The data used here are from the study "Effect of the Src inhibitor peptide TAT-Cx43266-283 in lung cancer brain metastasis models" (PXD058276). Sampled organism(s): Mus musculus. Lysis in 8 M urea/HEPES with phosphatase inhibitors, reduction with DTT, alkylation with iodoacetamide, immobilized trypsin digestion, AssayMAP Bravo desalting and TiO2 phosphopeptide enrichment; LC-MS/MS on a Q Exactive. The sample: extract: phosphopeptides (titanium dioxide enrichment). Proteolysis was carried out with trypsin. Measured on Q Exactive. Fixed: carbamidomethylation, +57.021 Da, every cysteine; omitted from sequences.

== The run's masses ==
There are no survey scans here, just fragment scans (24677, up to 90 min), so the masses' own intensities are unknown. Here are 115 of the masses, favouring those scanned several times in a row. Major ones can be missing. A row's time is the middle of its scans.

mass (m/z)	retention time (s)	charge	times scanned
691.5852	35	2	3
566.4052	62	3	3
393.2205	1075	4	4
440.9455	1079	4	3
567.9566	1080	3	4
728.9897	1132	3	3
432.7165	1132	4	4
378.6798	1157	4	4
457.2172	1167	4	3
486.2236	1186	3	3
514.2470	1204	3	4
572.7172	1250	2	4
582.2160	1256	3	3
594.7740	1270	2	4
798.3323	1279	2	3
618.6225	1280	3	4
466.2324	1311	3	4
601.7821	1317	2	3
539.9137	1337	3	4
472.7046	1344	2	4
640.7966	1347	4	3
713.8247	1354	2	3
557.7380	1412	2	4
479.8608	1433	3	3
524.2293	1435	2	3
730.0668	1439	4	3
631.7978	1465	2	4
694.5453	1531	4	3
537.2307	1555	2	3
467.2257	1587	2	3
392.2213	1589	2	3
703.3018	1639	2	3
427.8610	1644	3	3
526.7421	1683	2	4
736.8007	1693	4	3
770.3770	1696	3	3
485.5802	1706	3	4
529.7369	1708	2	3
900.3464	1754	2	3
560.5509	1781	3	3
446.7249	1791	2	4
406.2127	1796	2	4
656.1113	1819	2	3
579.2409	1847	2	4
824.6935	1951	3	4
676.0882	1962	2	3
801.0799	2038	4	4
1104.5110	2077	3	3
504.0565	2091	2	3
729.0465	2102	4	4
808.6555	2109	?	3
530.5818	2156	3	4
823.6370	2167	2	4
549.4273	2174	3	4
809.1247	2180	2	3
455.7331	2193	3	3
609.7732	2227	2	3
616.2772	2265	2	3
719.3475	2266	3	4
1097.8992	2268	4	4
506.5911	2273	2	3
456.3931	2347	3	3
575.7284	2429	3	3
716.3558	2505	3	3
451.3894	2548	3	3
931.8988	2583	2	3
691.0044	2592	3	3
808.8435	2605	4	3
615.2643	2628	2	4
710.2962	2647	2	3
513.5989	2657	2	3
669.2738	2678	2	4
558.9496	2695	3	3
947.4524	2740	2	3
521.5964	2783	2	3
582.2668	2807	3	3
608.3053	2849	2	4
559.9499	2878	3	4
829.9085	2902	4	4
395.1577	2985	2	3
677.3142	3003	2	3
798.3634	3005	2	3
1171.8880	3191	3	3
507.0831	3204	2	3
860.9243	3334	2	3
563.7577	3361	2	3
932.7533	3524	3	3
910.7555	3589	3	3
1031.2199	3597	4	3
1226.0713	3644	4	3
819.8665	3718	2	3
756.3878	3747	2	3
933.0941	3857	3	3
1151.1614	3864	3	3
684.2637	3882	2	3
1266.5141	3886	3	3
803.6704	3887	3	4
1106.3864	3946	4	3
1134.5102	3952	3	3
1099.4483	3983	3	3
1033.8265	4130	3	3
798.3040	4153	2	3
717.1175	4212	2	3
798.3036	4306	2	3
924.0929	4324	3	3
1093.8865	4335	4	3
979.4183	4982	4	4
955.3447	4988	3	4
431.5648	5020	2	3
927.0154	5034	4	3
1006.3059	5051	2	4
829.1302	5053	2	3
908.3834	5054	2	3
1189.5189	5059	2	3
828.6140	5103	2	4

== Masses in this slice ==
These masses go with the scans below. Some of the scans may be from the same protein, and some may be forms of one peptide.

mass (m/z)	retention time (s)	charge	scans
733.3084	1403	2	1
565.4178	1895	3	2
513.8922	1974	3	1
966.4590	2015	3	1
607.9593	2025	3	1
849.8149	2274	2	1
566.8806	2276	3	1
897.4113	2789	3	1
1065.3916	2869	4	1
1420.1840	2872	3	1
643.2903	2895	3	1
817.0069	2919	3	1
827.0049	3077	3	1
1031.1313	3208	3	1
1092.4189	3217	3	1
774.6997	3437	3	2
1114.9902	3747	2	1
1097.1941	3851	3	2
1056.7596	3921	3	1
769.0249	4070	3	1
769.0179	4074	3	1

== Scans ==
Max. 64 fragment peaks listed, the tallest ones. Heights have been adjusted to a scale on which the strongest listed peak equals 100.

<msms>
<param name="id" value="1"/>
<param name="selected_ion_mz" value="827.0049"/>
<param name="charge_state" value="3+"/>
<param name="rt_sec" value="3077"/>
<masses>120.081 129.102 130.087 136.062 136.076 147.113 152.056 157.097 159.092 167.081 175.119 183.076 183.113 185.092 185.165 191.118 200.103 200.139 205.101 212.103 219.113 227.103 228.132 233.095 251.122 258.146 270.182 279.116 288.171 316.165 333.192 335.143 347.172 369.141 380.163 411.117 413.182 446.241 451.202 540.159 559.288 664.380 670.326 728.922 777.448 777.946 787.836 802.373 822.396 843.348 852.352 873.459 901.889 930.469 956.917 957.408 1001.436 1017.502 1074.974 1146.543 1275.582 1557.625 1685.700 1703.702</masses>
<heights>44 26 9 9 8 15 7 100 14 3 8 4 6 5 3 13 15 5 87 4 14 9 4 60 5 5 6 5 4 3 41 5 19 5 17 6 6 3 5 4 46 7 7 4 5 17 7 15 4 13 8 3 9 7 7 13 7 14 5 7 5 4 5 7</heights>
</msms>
Best candidate: TMFAQVES(+79.97)DDEESKNEPEWK (confidence 99%)
Fragment matches: a2 = 205.10, b2 = 233.10, y4 = 559.29, immonium F = 120.08, y2 = 333.19, y1-H2O = 129.10, FAQ internal = 347.17, b3 = 380.16, y1 = 147.11, AQ internal = 200.10, y6 = 802.37, y8 = 1017.50, immonium W = 159.09, FA internal = 219.11, FA-CO internal = 191.12, y15-H3PO4^2 = 901.89, y1-NH3 = 130.09, EP internal = 227.10, y14-H3PO4^2 = 852.35, y14-H3PO4 = 1703.70, y7 = 930.47, y13-H3PO4^2 = 787.84, y5-H2O = 670.33, y9 = 1146.54, y17-H3PO4^2 = 1001.44, PEW internal = 413.18, MF-CO internal = 251.12, QV-CO internal = 200.14, y18-H3PO4^2 = 1074.97, y10 = 1275.58, b4 = 451.20, MF internal = 279.12, QV internal = 228.13, FAQV internal = 446.24, y2-NH3 = 316.17

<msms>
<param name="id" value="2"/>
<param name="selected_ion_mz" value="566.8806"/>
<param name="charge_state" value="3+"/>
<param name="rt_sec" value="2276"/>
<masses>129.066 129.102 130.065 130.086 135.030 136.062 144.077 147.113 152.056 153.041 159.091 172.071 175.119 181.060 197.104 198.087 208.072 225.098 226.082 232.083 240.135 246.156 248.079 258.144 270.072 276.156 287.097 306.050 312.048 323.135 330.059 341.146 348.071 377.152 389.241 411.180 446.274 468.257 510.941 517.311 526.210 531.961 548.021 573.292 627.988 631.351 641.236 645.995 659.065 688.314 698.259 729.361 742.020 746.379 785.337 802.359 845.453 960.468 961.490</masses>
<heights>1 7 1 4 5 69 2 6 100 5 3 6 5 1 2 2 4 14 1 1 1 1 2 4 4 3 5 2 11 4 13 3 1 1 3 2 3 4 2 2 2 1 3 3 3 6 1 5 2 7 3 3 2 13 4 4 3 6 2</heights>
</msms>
Best candidate: SHWDDGTNDS(+79.97)DLEK (confidence 98%)
Fragment matches: b2 = 225.10, y1-H2O = 129.10, y6-H3PO4 = 688.31, y1 = 147.11, y1-NH3 = 130.09, y2-H2O = 258.14, y7-H3PO4 = 802.36, y5-H3PO4 = 573.29, immonium W = 159.09, b6 = 698.26, y3 = 389.24, y2 = 276.16, b3 = 411.18, a2 = 197.10, b4 = 526.21, b5 = 641.24

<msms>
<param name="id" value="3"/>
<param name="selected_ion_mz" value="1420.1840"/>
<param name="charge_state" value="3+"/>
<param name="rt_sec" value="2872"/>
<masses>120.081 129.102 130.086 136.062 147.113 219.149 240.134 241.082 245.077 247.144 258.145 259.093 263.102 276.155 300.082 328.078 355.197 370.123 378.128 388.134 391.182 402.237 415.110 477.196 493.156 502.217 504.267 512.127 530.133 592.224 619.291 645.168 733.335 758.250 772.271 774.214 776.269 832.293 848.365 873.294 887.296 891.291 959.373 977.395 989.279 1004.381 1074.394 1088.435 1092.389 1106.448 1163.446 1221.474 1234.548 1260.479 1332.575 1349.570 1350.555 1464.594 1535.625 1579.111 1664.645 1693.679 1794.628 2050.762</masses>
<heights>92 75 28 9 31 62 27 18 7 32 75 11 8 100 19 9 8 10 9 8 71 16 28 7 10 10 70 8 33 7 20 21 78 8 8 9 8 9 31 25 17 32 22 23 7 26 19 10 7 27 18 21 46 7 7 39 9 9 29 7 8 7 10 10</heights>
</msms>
Best candidate: VFDDDS(+79.97)DDIEEEEEADEKECEDADDKEEDNDIDEK (confidence 99%)
Fragment matches: y2 = 276.16, immonium F = 120.08, y6 = 733.34, y2-H2O = 258.15, y1-H2O = 129.10, y3 = 391.18, y4 = 504.27, a2 = 219.15, y10 = 1234.55, y11 = 1349.57, b2 = 247.14, b8-H3PO4 = 891.29, y1 = 147.11, y7 = 848.37, y13 = 1535.63, y1-NH3 = 130.09, y9 = 1106.45, b9-H3PO4 = 1004.38, y8 = 977.40, y5 = 619.29, y19^2 = 1163.45, EE-H2O internal = 241.08, EE internal = 259.09, y9-H2O = 1088.44, EEE-H2O internal = 370.12, FDDD internal = 493.16, DEKE internal = 502.22, y17-H2O = 2050.76, FDD internal = 378.13, y12 = 1464.59, FD internal = 263.10, EEE internal = 388.13, b7-H3PO4 = 776.27, b4 = 477.20, b5 = 592.22, DE internal = 245.08, b8 = 989.28, y26^2 = 1579.11

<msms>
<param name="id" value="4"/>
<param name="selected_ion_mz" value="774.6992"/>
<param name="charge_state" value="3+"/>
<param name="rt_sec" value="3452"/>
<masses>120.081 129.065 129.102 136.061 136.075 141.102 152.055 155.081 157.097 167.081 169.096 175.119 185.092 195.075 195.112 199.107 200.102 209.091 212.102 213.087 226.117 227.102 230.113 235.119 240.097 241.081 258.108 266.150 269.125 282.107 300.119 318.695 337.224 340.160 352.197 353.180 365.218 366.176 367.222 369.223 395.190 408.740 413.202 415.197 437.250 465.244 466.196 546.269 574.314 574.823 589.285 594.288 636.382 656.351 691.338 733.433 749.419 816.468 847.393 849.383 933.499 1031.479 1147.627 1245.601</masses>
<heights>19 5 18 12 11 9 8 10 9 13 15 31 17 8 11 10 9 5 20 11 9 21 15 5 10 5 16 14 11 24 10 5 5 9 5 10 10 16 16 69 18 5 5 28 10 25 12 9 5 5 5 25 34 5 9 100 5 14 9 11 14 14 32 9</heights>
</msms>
Best candidate: QEPEPGPNVEPSFT(+79.97)PPAVPPR (confidence 85%)
Fragment matches: y7 = 733.43, y3 = 369.22, y6 = 636.38, y11-H3PO4 = 1147.63, y1 = 175.12, PGPNV internal = 465.24, PGPNVE internal = 594.29, EP internal = 227.10, PN internal = 212.10, immonium F = 120.08, PS internal = 185.09, b2 = 258.11, y7^2 = 367.22, PGPN internal = 366.18, PA internal = 169.10, a2 = 230.11, y8-H3PO4 = 816.47, PPA internal = 266.15, PS-H2O internal = 167.08, b4-H2O = 466.20, GPN internal = 269.13, PP internal = 195.11, PPAV internal = 365.22, PG internal = 155.08, b2-H2O = 240.10, EP-CO internal = 199.11, PS-CO internal = 157.10, PA-CO internal = 141.10, y11 = 1245.60, y6^2 = 318.70, EP-H2O internal = 209.09, b2-NH3 = 241.08, y8-H3PO4^2 = 408.74, y11-H3PO4^2 = 574.31, y3-NH3 = 352.20, VEPS internal = 413.20

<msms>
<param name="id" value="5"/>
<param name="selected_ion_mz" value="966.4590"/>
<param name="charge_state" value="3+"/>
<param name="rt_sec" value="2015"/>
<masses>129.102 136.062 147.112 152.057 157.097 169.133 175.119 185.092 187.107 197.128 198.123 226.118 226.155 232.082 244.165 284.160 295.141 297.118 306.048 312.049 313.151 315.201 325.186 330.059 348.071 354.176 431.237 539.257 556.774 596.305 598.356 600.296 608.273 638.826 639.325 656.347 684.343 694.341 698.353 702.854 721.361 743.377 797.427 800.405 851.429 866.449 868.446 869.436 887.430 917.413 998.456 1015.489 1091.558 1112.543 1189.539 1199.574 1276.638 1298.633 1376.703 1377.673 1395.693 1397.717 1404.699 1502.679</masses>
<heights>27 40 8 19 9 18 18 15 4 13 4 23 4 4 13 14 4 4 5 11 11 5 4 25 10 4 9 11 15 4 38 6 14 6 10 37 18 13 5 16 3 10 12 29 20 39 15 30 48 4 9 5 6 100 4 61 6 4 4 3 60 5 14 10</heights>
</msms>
Best candidate: SPSQQRLS(+79.97)PQGQQPVSPQSGSPQQQR (confidence 95%)
Fragment matches: y10 = 1112.54, y11 = 1199.57, y13 = 1395.69, y8 = 887.43, b8-H3PO4 = 866.45, y5 = 656.35, y8-H2O = 869.44, y7 = 800.41, PQ internal = 226.12, b6 = 684.34, PV-CO internal = 169.13, y1 = 175.12, b13-H3PO4^2 = 702.85, b2 = 185.09, y10^2 = 556.77, PVS internal = 284.16, b13-H3PO4 = 1404.70, PV internal = 197.13, b7 = 797.43, PQGQQ internal = 539.26, PSQ internal = 313.15, y6 = 743.38, y5-NH3 = 639.33, b13 = 1502.68, y3 = 431.24, a2 = 157.10, y9-NH3 = 998.46, b10-H3PO4 = 1091.56, b12-H3PO4^2 = 638.83, y11^2 = 600.30, b12-H3PO4 = 1276.64, y9 = 1015.49, y13^2 = 698.35, y12 = 1298.63, b10 = 1189.54, QPV internal = 325.19, QQP internal = 354.18, PSQ-H2O internal = 295.14, VS internal = 187.11, PQ-CO internal = 198.12, PVSPQS internal = 596.31, y13-H2O = 1377.67

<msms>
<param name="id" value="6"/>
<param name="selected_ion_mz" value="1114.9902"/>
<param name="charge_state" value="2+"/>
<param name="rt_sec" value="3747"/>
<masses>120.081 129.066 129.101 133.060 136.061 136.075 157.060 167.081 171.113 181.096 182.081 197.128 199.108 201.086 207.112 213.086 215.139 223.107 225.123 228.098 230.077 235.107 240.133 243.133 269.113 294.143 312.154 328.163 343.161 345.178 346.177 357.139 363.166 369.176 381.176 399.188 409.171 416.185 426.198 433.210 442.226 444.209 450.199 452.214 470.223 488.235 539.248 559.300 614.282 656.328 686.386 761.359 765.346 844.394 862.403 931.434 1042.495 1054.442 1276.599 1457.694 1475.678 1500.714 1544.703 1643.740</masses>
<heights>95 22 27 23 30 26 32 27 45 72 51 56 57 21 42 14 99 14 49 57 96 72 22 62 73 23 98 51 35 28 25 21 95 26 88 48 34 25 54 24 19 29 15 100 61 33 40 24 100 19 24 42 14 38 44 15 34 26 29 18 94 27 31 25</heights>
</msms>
Best candidate: ELSSAVS(+79.97)PPNLHSDTPTFSY (confidence 90%)
Fragment matches: y5 = 614.28, a2 = 215.14, b3-H2O = 312.15, immonium F = 120.08, y13 = 1475.68, y2 = 269.11, b2 = 243.13, b5-H2O = 470.22, y1 = 182.08, PTF-H2O internal = 328.16, b2-H2O = 225.12, b4-H2O = 399.19, b5 = 488.24, y14-H3PO4 = 1544.70, SSAV internal = 345.18, y9 = 1054.44, immonium Y = 136.08, y3 = 416.19, PTF internal = 346.18, PTFS internal = 433.21, PPNLH internal = 559.30, b7-H3PO4 = 656.33

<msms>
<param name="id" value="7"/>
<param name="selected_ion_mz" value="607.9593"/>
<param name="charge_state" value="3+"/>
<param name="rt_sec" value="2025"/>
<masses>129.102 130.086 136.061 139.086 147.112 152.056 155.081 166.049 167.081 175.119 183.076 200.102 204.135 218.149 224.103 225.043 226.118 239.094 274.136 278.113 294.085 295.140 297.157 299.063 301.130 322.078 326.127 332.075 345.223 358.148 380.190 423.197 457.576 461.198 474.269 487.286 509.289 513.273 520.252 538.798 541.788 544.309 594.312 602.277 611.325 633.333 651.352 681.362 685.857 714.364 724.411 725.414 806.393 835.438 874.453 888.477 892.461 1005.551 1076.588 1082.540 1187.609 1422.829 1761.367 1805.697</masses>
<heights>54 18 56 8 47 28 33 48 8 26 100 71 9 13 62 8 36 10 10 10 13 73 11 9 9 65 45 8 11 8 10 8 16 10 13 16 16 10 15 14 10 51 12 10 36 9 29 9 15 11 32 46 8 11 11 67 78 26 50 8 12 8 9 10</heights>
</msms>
Best candidate: AQPGS(+79.97)PQALGGPHGPATAK (confidence 99%)
Fragment matches: b2-NH3 = 183.08, y10 = 892.46, b2 = 200.10, PGS(+79.97) internal = 322.08, y1-H2O = 129.10, y6 = 544.31, y12 = 1076.59, y1 = 147.11, GPA internal = 226.12, y14^2 = 651.35, y11 = 1005.55, y1-NH3 = 130.09, y5 = 487.29, y15-H3PO4^2 = 685.86, b6-H3PO4 = 520.25, y12^2 = 538.80, y2 = 218.15, y13-NH3^2 = 594.31, y13-NH3 = 1187.61, y9 = 835.44, y10-H2O = 874.45, y16-H3PO4^2 = 714.36, b3 = 297.16, parent-NH3^3 = 602.28, y7 = 681.36, b5-H3PO4 = 423.20

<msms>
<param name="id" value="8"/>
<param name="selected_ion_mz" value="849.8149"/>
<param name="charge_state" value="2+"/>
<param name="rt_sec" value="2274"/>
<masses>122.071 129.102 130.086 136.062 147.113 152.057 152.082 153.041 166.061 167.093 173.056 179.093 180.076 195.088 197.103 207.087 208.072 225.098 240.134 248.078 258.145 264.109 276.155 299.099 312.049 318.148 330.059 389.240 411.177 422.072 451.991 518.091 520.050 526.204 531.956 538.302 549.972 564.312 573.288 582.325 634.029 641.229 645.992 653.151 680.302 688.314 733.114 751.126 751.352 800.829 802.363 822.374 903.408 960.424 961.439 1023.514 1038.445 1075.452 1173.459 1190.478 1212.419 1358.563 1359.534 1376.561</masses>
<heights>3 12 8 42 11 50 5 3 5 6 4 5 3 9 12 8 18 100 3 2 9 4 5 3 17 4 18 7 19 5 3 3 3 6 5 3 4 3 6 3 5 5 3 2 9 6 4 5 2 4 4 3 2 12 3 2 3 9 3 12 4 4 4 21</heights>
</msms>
Same neutral mass as scan 2, at another charge and at about the same time. The peaks in common include that scan's b2, b3, b4, b5, y1, y2 and y3.
Best candidate: SHWDDGTNDS(+79.97)DLEK (confidence 99%)
Fragment matches: b2 = 225.10, y12-H3PO4 = 1376.56, b3 = 411.18, y9-H3PO4 = 960.42, y11-H3PO4 = 1190.48, y1-H2O = 129.10, a2 = 197.10, y1 = 147.11, y2-H2O = 258.15, y10-H3PO4 = 1075.45, y1-NH3 = 130.09, b2-H2O = 207.09, y3 = 389.24, b4 = 526.20, y5-H3PO4 = 573.29, y6-H3PO4 = 688.31, b5 = 641.23, y2 = 276.16, DG internal = 173.06, b11-H3PO4 = 1212.42, parent-H3PO4^2 = 800.83, y7-H3PO4 = 802.36, y8-H3PO4 = 903.41

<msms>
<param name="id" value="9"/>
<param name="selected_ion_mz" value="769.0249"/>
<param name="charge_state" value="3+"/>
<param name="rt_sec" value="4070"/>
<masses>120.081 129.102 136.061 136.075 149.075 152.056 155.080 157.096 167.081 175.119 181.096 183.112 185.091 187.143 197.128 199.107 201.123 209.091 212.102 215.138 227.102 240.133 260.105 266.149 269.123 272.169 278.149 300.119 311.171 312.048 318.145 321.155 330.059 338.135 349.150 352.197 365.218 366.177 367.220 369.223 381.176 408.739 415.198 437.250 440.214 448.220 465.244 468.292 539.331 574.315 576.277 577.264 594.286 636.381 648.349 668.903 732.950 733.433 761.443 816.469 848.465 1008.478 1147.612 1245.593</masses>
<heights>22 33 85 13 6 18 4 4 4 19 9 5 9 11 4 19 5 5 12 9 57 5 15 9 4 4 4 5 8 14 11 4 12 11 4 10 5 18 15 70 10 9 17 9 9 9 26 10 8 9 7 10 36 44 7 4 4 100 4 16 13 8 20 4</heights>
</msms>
Against scan 4, the neutral mass is about 17.02 Da lighter. Shared peaks include scan 4's y1, y3, y6, y7, y7^2 and y11.
Best candidate: (-17.03)-QEPEPGPNVEPSFT(+79.97)PPAVPPR (confidence 98%)
Fragment matches: y7 = 733.43, y3 = 369.22, y6 = 636.38, PGPNVE internal = 594.29, PGPNV internal = 465.24, immonium F = 120.08, y11-H3PO4 = 1147.61, y1 = 175.12, PGPN internal = 366.18, y8-H3PO4 = 816.47, y7^2 = 367.22, b3 = 338.14, y4 = 468.29, y3-NH3 = 352.20, PEPG internal = 381.18, PPA internal = 266.15, PNVE internal = 440.21, y11-H3PO4^2 = 574.32, y8-H3PO4^2 = 408.74, y5 = 539.33, PNV internal = 311.17, PPAV internal = 365.22, y11 = 1245.59, y2 = 272.17, GPN internal = 269.12

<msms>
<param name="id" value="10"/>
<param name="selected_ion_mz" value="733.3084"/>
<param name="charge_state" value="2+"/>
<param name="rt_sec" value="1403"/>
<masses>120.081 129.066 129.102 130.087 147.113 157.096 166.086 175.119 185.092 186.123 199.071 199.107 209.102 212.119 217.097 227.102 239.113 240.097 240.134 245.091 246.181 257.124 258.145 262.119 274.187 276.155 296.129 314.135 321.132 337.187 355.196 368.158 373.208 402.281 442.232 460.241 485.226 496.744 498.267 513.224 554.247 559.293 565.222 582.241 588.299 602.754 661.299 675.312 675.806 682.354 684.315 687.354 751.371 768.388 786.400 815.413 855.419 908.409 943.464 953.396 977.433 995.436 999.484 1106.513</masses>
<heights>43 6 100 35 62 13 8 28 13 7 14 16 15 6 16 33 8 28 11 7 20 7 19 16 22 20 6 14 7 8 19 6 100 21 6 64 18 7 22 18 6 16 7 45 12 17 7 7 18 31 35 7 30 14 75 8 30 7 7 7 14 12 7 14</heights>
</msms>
Best candidate: FNGGHS(+79.97)PTQSPEK (confidence 99%)
Fragment matches: y1-H2O = 129.10, y3 = 373.21, y7 = 786.40, y4 = 460.24, y1 = 147.11, b6-H3PO4 = 582.24, immonium F = 120.08, y1-NH3 = 130.09, parent-H3PO4^2 = 684.32, PE internal = 227.10, y8-H3PO4 = 855.42, y2 = 276.16, y3-H2O = 355.20, y2-H2O = 258.15, a5 = 485.23, b5 = 513.22, y11^2 = 602.75, b2 = 262.12, PT internal = 199.11, y11-H3PO4 = 1106.51, SPE internal = 314.14, y7-H2O = 768.39, SP-CO internal = 157.10, SP internal = 185.09, b10-H3PO4 = 995.44, y5 = 588.30, b2-NH3 = 245.09, y8 = 953.40, b9-H3PO4 = 908.41, y9-H3PO4^2 = 496.74, y4-H2O = 442.23

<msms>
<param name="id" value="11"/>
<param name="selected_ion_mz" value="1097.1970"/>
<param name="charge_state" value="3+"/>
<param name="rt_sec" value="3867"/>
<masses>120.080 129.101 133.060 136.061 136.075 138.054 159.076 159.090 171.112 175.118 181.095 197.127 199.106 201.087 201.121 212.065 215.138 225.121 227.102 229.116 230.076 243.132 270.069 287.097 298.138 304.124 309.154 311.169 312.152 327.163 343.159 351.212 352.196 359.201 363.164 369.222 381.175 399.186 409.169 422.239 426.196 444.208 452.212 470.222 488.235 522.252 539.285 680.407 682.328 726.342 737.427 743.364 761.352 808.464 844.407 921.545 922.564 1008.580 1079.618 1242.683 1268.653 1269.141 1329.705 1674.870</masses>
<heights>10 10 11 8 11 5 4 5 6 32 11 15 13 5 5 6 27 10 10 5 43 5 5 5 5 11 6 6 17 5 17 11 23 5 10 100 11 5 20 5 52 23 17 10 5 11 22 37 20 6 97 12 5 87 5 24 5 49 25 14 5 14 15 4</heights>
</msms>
Against scan 6, the neutral mass is about 1060.60 Da heavier. Recurring here: scan 6's b2 and b5. Shifted by that mass: that scan's y1 to 1242.68 (y12 here), y2 to 1329.71 (y13 here), y5 to 1674.87 (y16 here).
Best candidate: ELSSAVS(+79.97)PPNLHSDTPTFSYASLAGPTIPPR (confidence 85%)
Fragment matches: y3 = 369.22, y7 = 737.43, y8 = 808.46, y10 = 1008.58, y6 = 680.41, y1 = 175.12, a2 = 215.14, y11 = 1079.62, y9 = 921.55, y3-NH3 = 352.20, SYAS internal = 409.17, b3-H2O = 312.15, y13 = 1329.71, y12 = 1242.68, TP internal = 199.11, immonium Y = 136.08, y3-H2O = 351.21, TP-H2O internal = 181.10, b5-H2O = 470.22, b2-H2O = 225.12, immonium F = 120.08, PPN internal = 309.15, AV internal = 171.11, b4-H2O = 399.19, AGPT internal = 327.16, b2 = 243.13, b5 = 488.24, PPNL internal = 422.24, LS internal = 201.12, y24^2 = 1268.65, SA internal = 159.08, y16 = 1674.87

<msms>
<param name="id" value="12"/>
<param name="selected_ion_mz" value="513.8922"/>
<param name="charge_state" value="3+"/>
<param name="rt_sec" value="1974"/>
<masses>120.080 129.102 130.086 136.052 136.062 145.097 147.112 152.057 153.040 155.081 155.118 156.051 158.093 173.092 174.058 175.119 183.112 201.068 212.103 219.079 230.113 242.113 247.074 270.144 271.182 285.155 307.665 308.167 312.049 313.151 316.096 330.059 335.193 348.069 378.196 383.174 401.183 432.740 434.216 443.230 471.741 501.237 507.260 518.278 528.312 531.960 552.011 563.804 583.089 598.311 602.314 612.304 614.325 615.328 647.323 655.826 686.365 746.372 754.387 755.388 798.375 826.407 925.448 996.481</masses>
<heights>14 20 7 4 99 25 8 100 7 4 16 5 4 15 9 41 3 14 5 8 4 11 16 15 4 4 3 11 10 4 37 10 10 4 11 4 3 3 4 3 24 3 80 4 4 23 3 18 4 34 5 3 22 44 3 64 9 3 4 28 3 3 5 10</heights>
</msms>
Best candidate: MDS(+79.97)IAGSERPGPSR (confidence 99%)
Fragment matches: y10^2 = 507.26, y13-H3PO4^2 = 655.83, y1 = 175.12, b3-H3PO4 = 316.10, y12-H3PO4^2 = 598.31, y9^2 = 471.74, y11^2 = 563.80, b2 = 247.07, GPS internal = 242.11, y10-NH3 = 996.48, y6^2 = 335.19, a2 = 219.08, y9-NH3 = 925.45, y1-NH3 = 158.09, y8^2 = 443.23

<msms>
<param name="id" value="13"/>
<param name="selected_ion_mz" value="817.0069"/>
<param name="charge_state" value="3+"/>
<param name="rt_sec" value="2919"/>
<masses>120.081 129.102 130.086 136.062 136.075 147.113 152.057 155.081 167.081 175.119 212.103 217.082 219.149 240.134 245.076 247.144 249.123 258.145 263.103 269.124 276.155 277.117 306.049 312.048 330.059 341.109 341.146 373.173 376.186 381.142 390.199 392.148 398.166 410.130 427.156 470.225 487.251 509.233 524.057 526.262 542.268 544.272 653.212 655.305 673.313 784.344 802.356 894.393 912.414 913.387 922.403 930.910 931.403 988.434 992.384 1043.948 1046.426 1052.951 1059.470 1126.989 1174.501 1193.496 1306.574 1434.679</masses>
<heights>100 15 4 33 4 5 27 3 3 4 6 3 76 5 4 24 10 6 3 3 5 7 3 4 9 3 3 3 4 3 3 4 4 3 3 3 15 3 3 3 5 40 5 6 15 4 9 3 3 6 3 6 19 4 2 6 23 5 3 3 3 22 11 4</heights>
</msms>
Best candidate: VFEDNS(+79.97)NEKLFDEEEGPNEK (confidence 99%)
Fragment matches: immonium F = 120.08, a2 = 219.15, y5 = 544.27, b2 = 247.14, y9 = 1046.43, y10 = 1193.50, y8 = 931.40, y1-H2O = 129.10, y4 = 487.25, y6 = 673.31, y11 = 1306.57, FE-CO internal = 249.12, y7 = 802.36, FE internal = 277.12, y8-H2O = 913.39, y6-H2O = 655.31, y2-H2O = 258.15, y16-H3PO4^2 = 930.91, PN internal = 212.10, y18-H3PO4^2 = 1052.95, y1 = 147.11, y2 = 276.16, y12 = 1434.68, EGPN internal = 398.17, FED internal = 392.15, y17-H3PO4^2 = 988.43, parent-H3PO4^3 = 784.34, ED internal = 245.08, b3 = 376.19, y1-NH3 = 130.09, FD internal = 263.10, y4-NH3 = 470.23, y5-H2O = 526.26, PNE internal = 341.15, GPN internal = 269.12, y3 = 390.20, y3-NH3 = 373.17, ED-CO internal = 217.08, GP internal = 155.08

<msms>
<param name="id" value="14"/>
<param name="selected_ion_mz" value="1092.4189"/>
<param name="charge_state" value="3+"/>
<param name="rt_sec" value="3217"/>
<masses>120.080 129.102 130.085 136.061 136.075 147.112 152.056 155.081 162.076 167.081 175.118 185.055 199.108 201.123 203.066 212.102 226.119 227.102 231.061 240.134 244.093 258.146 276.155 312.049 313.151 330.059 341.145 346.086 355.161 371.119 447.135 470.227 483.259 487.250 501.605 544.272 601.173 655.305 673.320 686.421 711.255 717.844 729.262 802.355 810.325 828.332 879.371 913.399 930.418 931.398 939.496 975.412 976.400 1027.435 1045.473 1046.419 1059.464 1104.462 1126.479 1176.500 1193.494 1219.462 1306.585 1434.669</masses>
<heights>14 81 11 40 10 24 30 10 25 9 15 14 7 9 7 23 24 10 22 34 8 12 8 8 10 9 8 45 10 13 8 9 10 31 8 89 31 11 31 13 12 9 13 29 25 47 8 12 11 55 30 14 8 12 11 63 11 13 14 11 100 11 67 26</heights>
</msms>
Compared with scan 13, this peptide measures about 826.24 Da heavier. The peaks in common include scan 13's y5, y6, y7, y8, y9, y10, y11 and y12.
Best candidate: DDDAS(+79.97)DKVFEDNS(+79.97)NEKLFDEEEGPNEK (confidence 99%)
Fragment matches: y10 = 1193.49, y5 = 544.27, y1-H2O = 129.10, y11 = 1306.59, y9 = 1046.42, y8 = 931.40, b8-H3PO4 = 828.33, b3 = 346.09, y6 = 673.32, y4 = 487.25, b6-H3PO4 = 601.17, y7 = 802.36, y12 = 1434.67, y1 = 147.11, PN internal = 212.10, b2 = 231.06, b9-H3PO4 = 975.41, y19-H3PO4^2 = 1126.48, immonium F = 120.08, b7-H3PO4 = 729.26, y2-H2O = 258.15, y1-NH3 = 130.09, b11-H3PO4 = 1219.46, y6-H2O = 655.31, GP internal = 155.08, y12^2 = 717.84, y4-NH3 = 470.23, y2 = 276.16, PNE internal = 341.15, NE internal = 244.09, a2 = 203.07

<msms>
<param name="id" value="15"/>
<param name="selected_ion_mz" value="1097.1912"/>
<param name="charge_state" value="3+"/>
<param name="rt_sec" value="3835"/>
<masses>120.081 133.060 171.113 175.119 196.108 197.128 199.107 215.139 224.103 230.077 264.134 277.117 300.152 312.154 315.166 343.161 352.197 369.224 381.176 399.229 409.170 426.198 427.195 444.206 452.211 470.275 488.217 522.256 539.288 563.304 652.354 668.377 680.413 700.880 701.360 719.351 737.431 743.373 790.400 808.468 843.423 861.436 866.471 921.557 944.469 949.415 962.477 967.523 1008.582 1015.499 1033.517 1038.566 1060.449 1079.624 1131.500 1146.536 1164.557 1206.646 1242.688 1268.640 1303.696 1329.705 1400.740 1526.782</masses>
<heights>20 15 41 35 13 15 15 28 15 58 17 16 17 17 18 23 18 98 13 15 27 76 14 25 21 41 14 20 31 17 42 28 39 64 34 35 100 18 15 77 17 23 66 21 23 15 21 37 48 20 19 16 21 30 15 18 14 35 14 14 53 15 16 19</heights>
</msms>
The same precursor as scan 11. Recurring here: that scan's y7, y8, y9, y10, y11, y12, y13 and y24^2.
Best candidate: ELSSAVS(+79.97)PPNLHSDTPTFSYASLAGPTIPPR (confidence 65%); else ELSS(+79.97)AVSPPNLHSDTPTFSYASLAGPTIPPR (confidence 15%); else ELS(+79.97)SAVSPPNLHSDTPTFSYASLAGPTIPPR (confidence 10%)
Fragment matches (first sequence): y7 = 737.43, y3 = 369.22, y8 = 808.47, y10 = 1008.58, y6 = 680.41, y1 = 175.12, y11 = 1079.62, a2 = 215.14, SYAS internal = 409.17, y9 = 921.56, immonium F = 120.08, y3-NH3 = 352.20, b3-H2O = 312.15, y13 = 1329.71, y24^2 = 1268.64, y12 = 1242.69

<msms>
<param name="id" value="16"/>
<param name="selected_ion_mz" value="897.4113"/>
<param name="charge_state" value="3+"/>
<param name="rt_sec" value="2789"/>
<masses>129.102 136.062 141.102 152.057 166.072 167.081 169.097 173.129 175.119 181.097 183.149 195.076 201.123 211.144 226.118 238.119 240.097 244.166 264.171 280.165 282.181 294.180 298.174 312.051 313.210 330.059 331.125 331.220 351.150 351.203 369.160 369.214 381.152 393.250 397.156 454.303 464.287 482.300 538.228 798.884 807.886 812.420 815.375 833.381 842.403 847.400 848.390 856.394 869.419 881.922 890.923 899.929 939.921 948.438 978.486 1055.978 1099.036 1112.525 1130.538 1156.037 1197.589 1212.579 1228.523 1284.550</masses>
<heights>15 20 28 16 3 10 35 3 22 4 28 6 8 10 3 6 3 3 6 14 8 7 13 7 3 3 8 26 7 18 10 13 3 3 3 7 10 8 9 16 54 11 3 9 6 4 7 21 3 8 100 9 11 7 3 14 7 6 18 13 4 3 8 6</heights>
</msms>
Best candidate: APISLSQDPS(+79.97)PPLNGSTTSCGPDRR (confidence 60%); else APISLSQDPSPPLNGSTTS(+79.97)CGPDRR (confidence 15%); else APISLSQDPSPPLNGSTT(+79.97)SCGPDRR (confidence 5%)
Fragment matches (first sequence): y17-H3PO4^2 = 890.92, y15^2 = 807.89, b2 = 169.10, a2 = 141.10, PI-CO internal = 183.15, y2 = 331.22, y1 = 175.12, b4-H2O = 351.20, y15-H2O^2 = 798.88, PIS-H2O internal = 280.17, y20-H3PO4^2 = 1055.98, b4 = 369.21, y22-H3PO4^2 = 1156.04, PIS internal = 298.17, y17^2 = 939.92, b8 = 812.42, b5-H2O = 464.29, PI internal = 211.14, SQD internal = 331.13, b3 = 282.18, IS internal = 201.12, b5 = 482.30, y8 = 948.44, a5 = 454.30, y16-H3PO4^2 = 842.40, y21-H3PO4^2 = 1112.53, b3-H2O = 264.17, b10-H3PO4 = 978.49, y2-H2O = 313.21, y23-H3PO4^2 = 1212.58, IS-CO internal = 173.13

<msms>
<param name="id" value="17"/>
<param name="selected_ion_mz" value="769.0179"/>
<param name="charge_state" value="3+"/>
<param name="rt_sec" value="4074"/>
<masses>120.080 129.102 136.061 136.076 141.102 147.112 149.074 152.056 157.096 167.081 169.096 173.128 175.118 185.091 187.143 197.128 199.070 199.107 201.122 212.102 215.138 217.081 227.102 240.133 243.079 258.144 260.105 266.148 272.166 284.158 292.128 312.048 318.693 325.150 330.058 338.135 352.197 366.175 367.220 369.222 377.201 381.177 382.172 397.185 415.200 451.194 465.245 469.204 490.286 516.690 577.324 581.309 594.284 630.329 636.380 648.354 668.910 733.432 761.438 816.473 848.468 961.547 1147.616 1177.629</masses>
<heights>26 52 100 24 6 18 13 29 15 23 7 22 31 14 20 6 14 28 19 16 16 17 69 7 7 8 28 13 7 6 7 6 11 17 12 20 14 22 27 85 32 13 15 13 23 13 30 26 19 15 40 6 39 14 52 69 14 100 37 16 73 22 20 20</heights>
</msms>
Same precursor as scan 9 and at about the same time. Shared peaks include scan 9's b3, y1, y3, y6, y7 and y7^2.
Best candidate: (-17.03)-QEPEPGPNVEPSFT(+79.97)PPAVPPR (confidence 75%); else (-17.03)-QEPEPGPNVEPS(+79.97)FTPPAVPPR (confidence 10%)
Fragment matches (first sequence): y7 = 733.43, y3 = 369.22, y6 = 636.38, PGPNVE internal = 594.28, y1 = 175.12, PGPNV internal = 465.25, y7^2 = 367.22, immonium F = 120.08, PGPN internal = 366.18, y11-H3PO4 = 1147.62, b3 = 338.14, y8-H3PO4 = 816.47, y3-NH3 = 352.20, PEPG internal = 381.18, PPA internal = 266.15, y6^2 = 318.69

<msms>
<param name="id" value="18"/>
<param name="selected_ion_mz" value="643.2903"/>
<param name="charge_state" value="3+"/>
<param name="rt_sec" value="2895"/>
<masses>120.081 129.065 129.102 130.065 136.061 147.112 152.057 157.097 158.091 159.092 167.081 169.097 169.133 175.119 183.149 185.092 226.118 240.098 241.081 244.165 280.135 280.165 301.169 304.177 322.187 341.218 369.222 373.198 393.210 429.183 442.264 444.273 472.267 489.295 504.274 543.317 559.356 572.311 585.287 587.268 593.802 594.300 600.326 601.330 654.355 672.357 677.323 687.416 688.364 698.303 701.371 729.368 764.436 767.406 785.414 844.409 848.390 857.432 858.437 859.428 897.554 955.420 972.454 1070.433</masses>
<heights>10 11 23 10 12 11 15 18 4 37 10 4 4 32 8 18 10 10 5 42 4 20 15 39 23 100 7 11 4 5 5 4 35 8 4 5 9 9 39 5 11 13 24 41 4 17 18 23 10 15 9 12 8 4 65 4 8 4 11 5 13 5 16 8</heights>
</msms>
Best candidate: RFS(+79.97)VQEQDWETTPPK (confidence 99%)
Fragment matches: y3 = 341.22, y2 = 244.17, b2 = 304.18, immonium W = 159.09, b4-H3PO4 = 472.27, b5-H3PO4 = 600.33, y1-H2O = 129.10, y6 = 672.36, b8-H3PO4 = 972.45, b5 = 698.30, b6-H3PO4 = 729.37, y1 = 147.11, y7 = 858.44, b3-H3PO4 = 373.20, immonium F = 120.08, b8 = 1070.43, y4 = 442.26, y5 = 543.32, y6-H2O = 654.36, b7-H3PO4 = 857.43

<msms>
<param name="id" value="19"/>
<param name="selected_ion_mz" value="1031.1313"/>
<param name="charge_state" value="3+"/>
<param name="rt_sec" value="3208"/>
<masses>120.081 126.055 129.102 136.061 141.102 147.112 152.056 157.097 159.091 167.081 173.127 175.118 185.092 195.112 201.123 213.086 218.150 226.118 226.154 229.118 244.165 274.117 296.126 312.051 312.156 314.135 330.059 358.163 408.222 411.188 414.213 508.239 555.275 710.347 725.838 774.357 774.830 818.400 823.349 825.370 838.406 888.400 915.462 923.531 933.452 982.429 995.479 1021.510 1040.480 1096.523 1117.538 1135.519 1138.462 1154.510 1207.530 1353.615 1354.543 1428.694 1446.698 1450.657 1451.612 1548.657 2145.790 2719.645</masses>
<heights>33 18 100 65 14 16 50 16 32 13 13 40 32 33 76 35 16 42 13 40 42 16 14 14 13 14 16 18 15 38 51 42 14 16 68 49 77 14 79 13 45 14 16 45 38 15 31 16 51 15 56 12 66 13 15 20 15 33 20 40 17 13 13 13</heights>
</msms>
Best candidate: KTPQSLEMMAIESPPPSEPAAAECQS(+79.97)PK (confidence 90%)
Fragment matches: y1-H2O = 129.10, y15^2 = 823.35, y14^2 = 774.83, y14-H3PO4^2 = 725.84, y10 = 1138.46, b10 = 1117.54, y10-H3PO4 = 1040.48, y15-H3PO4^2 = 774.36, y2 = 244.17, PPPSE internal = 508.24, y14-H3PO4 = 1450.66, ESPP internal = 411.19, b13-H2O = 1428.69, b13 = 1446.70, y13-H3PO4 = 1353.62, y13 = 1451.61, y3-H3PO4^2 = 157.10, y1 = 147.11, b8 = 915.46, y12 = 1354.54, PQSLE internal = 555.28, ESP-H2O internal = 296.13, ESP internal = 314.14, y21^2 = 1154.51, y2-H2O = 226.15, y14 = 1548.66

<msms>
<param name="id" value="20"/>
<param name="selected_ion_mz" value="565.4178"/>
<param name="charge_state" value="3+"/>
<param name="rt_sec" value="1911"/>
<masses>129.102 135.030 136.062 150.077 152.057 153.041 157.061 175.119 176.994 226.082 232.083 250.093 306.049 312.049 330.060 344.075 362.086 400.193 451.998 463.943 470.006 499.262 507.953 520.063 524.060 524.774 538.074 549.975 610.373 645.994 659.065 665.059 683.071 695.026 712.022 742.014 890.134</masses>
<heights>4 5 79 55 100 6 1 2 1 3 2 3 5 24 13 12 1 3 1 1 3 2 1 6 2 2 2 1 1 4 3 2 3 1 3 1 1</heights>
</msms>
Best candidate: unassigned

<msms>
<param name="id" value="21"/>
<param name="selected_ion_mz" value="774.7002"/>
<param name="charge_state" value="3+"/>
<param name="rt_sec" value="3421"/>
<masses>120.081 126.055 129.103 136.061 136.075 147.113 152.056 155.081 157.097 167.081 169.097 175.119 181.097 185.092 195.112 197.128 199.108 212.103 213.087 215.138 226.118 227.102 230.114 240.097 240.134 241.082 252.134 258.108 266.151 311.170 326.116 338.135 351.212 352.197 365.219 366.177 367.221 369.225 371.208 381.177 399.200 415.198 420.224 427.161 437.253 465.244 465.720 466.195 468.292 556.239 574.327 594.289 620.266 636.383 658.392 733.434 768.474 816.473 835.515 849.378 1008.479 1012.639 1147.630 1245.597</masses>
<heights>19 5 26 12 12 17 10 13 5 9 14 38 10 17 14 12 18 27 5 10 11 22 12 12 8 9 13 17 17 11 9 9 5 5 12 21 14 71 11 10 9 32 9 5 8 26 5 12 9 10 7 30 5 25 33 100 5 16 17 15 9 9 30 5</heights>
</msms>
The same precursor as scan 4. Recurring here: scan 4's b2, y1, y3, y6, y7, y7^2 and y11.
Best candidate: QEPEPGPNVEPSFT(+79.97)PPAVPPR (confidence 80%); else QEPEPGPNVEPS(+79.97)FTPPAVPPR (confidence 10%)
Fragment matches (first sequence): y7 = 733.43, y3 = 369.23, y1 = 175.12, PGPNVE internal = 594.29, y11-H3PO4 = 1147.63, PN internal = 212.10, PGPNV internal = 465.24, y6 = 636.38, EP internal = 227.10, PGPN internal = 366.18, immonium F = 120.08, EP-CO internal = 199.11, PPA internal = 266.15, b2 = 258.11, PS internal = 185.09, y8-H3PO4 = 816.47, b8 = 849.38, y7^2 = 367.22, PP internal = 195.11, PA internal = 169.10, PG internal = 155.08, PGP internal = 252.13, VP internal = 197.13, a2 = 230.11, PPAV internal = 365.22, b2-H2O = 240.10, b4-H2O = 466.20, PNV internal = 311.17, PEPG internal = 381.18, b3-NH3 = 338.14, PS-H2O internal = 167.08, y4 = 468.29, b2-NH3 = 241.08, y3-H2O = 351.21, y3-NH3 = 352.20, y11 = 1245.60, PS-CO internal = 157.10, b6-H2O = 620.27

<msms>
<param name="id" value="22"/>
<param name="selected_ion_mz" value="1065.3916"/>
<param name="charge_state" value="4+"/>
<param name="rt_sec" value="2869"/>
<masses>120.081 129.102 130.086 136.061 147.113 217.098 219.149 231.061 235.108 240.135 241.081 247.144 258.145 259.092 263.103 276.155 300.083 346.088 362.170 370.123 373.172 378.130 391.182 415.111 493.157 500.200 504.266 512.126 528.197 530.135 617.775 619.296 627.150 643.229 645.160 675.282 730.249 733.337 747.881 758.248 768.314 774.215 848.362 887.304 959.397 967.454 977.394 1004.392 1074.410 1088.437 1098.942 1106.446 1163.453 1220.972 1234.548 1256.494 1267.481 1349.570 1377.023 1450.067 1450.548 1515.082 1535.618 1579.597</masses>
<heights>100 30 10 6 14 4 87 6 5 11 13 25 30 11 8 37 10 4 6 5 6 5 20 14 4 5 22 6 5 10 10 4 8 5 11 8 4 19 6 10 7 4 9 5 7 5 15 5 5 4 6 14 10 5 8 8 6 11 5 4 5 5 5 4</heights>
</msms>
The same neutral mass as scan 3, in a different charge state and at about the same time. The peaks in common include scan 3's y6, y7, y8, y9, y10, y11, y13 and y19^2.
Best candidate: VFDDDS(+79.97)DDIEEEEEADEKECEDADDKEEDNDIDEK (confidence 99%)
Fragment matches: immonium F = 120.08, a2 = 219.15, y2 = 276.16, y2-H2O = 258.15, y1-H2O = 129.10, b2 = 247.14, y4 = 504.27, y3 = 391.18, y6 = 733.34, y8 = 977.39, y9 = 1106.45, y1 = 147.11, EE-H2O internal = 241.08, EE internal = 259.09, y11 = 1349.57, y10^2 = 617.78, y1-NH3 = 130.09, y19^2 = 1163.45, y7 = 848.36, FD internal = 263.10, y21^2 = 1256.49, y11^2 = 675.28, y10 = 1234.55, y13^2 = 768.31, y8-H2O = 959.40, y3-H2O = 373.17, b3 = 362.17, y18^2 = 1098.94, DD internal = 231.06, FD-CO internal = 235.11, FDD internal = 378.13, y20^2 = 1220.97, b9-H3PO4 = 1004.39, y13 = 1535.62, y23-NH3^2 = 1377.02, y9-H2O = 1088.44, y5 = 619.30, y24^2 = 1450.07, DDD internal = 346.09, FDDD internal = 493.16

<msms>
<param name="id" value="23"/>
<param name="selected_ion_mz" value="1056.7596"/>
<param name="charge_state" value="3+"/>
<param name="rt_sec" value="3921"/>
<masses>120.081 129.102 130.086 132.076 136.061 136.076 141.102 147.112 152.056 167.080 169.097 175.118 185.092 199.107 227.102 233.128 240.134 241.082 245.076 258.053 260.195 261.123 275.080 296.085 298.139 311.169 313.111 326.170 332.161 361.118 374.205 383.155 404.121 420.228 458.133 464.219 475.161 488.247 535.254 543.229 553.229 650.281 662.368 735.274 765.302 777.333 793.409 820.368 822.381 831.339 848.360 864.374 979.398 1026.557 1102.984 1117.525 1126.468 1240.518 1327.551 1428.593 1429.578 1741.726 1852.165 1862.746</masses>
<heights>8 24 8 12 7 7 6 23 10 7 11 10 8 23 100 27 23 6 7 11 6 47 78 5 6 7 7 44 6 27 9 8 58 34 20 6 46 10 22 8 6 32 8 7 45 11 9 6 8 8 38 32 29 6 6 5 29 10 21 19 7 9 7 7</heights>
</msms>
Best candidate: NCEAPYIPEVSS(+79.97)PTDTSNFDVDDDCLK (confidence 70%); else NCEAPYIPEVS(+79.97)SPTDTSNFDVDDDCLK (confidence 25%)
Fragment matches (first sequence): PE internal = 227.10, b2 = 275.08, b3 = 404.12, PY internal = 261.12, b4 = 475.16, y6 = 765.30, PEV internal = 326.17, b7 = 848.36, y3 = 420.23, y7 = 864.37, y5 = 650.28, y9 = 1126.47, y8 = 979.40, PY-CO internal = 233.13, CEA internal = 361.12, y1-H2O = 129.10, PT internal = 199.11, y1 = 147.11, y4 = 535.25, y11 = 1327.55, b4-NH3 = 458.13, y12 = 1428.59, AP internal = 169.10, b2-NH3 = 258.05, y10 = 1240.52, y15 = 1741.73, PYI internal = 374.21, b7-NH3 = 831.34, immonium F = 120.08, y6^2 = 383.16, y1-NH3 = 130.09, b6 = 735.27, immonium Y = 136.08, y2 = 260.20, AP-CO internal = 141.10, EAP internal = 298.14, APY internal = 332.16, a7 = 820.37

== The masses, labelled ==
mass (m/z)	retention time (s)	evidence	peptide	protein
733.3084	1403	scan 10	FNGGHS(+79.97)PTQSPEK	Cd2ap
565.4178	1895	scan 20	unlabelled	-
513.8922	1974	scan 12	MDS(+79.97)IAGSERPGPSR	Htatsf1
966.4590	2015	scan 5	SPSQQRLS(+79.97)PQGQQPVSPQSGSPQQQR	Syn3
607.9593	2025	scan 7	AQPGS(+79.97)PQALGGPHGPATAK	Caskin1
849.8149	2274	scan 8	SHWDDGTNDS(+79.97)DLEK	Map1a
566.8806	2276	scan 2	SHWDDGTNDS(+79.97)DLEK	Map1a
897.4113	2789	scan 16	APISLSQDPS(+79.97)PPLNGSTTSCGPDRR (site uncertain)	Map1a
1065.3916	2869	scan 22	VFDDDS(+79.97)DDIEEEEEADEKECEDADDKEEDNDIDEK	Htatsf1
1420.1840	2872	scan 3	VFDDDS(+79.97)DDIEEEEEADEKECEDADDKEEDNDIDEK	Htatsf1
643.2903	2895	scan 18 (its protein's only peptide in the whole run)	RFS(+79.97)VQEQDWETTPPK	Emg1 (rests on one peptide)
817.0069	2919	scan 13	VFEDNS(+79.97)NEKLFDEEEGPNEK	Htatsf1
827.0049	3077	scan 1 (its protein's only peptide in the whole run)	TMFAQVES(+79.97)DDEESKNEPEWK	Wdr70 (rests on one peptide)
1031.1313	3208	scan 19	KTPQSLEMMAIESPPPSEPAAAECQS(+79.97)PK	Caskin1
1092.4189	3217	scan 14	DDDAS(+79.97)DKVFEDNS(+79.97)NEKLFDEEEGPNEK	Htatsf1
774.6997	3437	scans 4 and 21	QEPEPGPNVEPSFT(+79.97)PPAVPPR	Map1a
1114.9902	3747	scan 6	ELSSAVS(+79.97)PPNLHSDTPTFSY	Map1a
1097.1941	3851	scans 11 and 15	ELSSAVS(+79.97)PPNLHSDTPTFSYASLAGPTIPPR	Map1a
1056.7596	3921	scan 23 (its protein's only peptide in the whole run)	NCEAPYIPEVSS(+79.97)PTDTSNFDVDDDCLK (site uncertain)	Cdc42bpa (rests on one peptide)
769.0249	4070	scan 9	(-17.03)-QEPEPGPNVEPSFT(+79.97)PPAVPPR	Map1a
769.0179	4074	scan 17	(-17.03)-QEPEPGPNVEPSFT(+79.97)PPAVPPR (site uncertain)	Map1a

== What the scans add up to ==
- Scans 2, 4, 6, 8, 9, 11, 15, 16, 17 and 21: 5 peptides of Microtubule-associated protein 1A (Map1a, Q9QYR6). These scans cover residues 1987-2063 and 2073-2086 of its 2776 residues.
- Scans 3, 12, 13, 14 and 22: 4 peptides of 17S U2 SnRNP complex component HTATSF1 (Htatsf1, Q8BGC0). These scans cover residues 386-399, 640-674 and 693-719 of its 757 residues.
- Scans 7 and 19: 2 peptides of Caskin-1 (Caskin1, Q6P9K8). These scans cover residues 625-652 and 787-805 of its 1431 residues.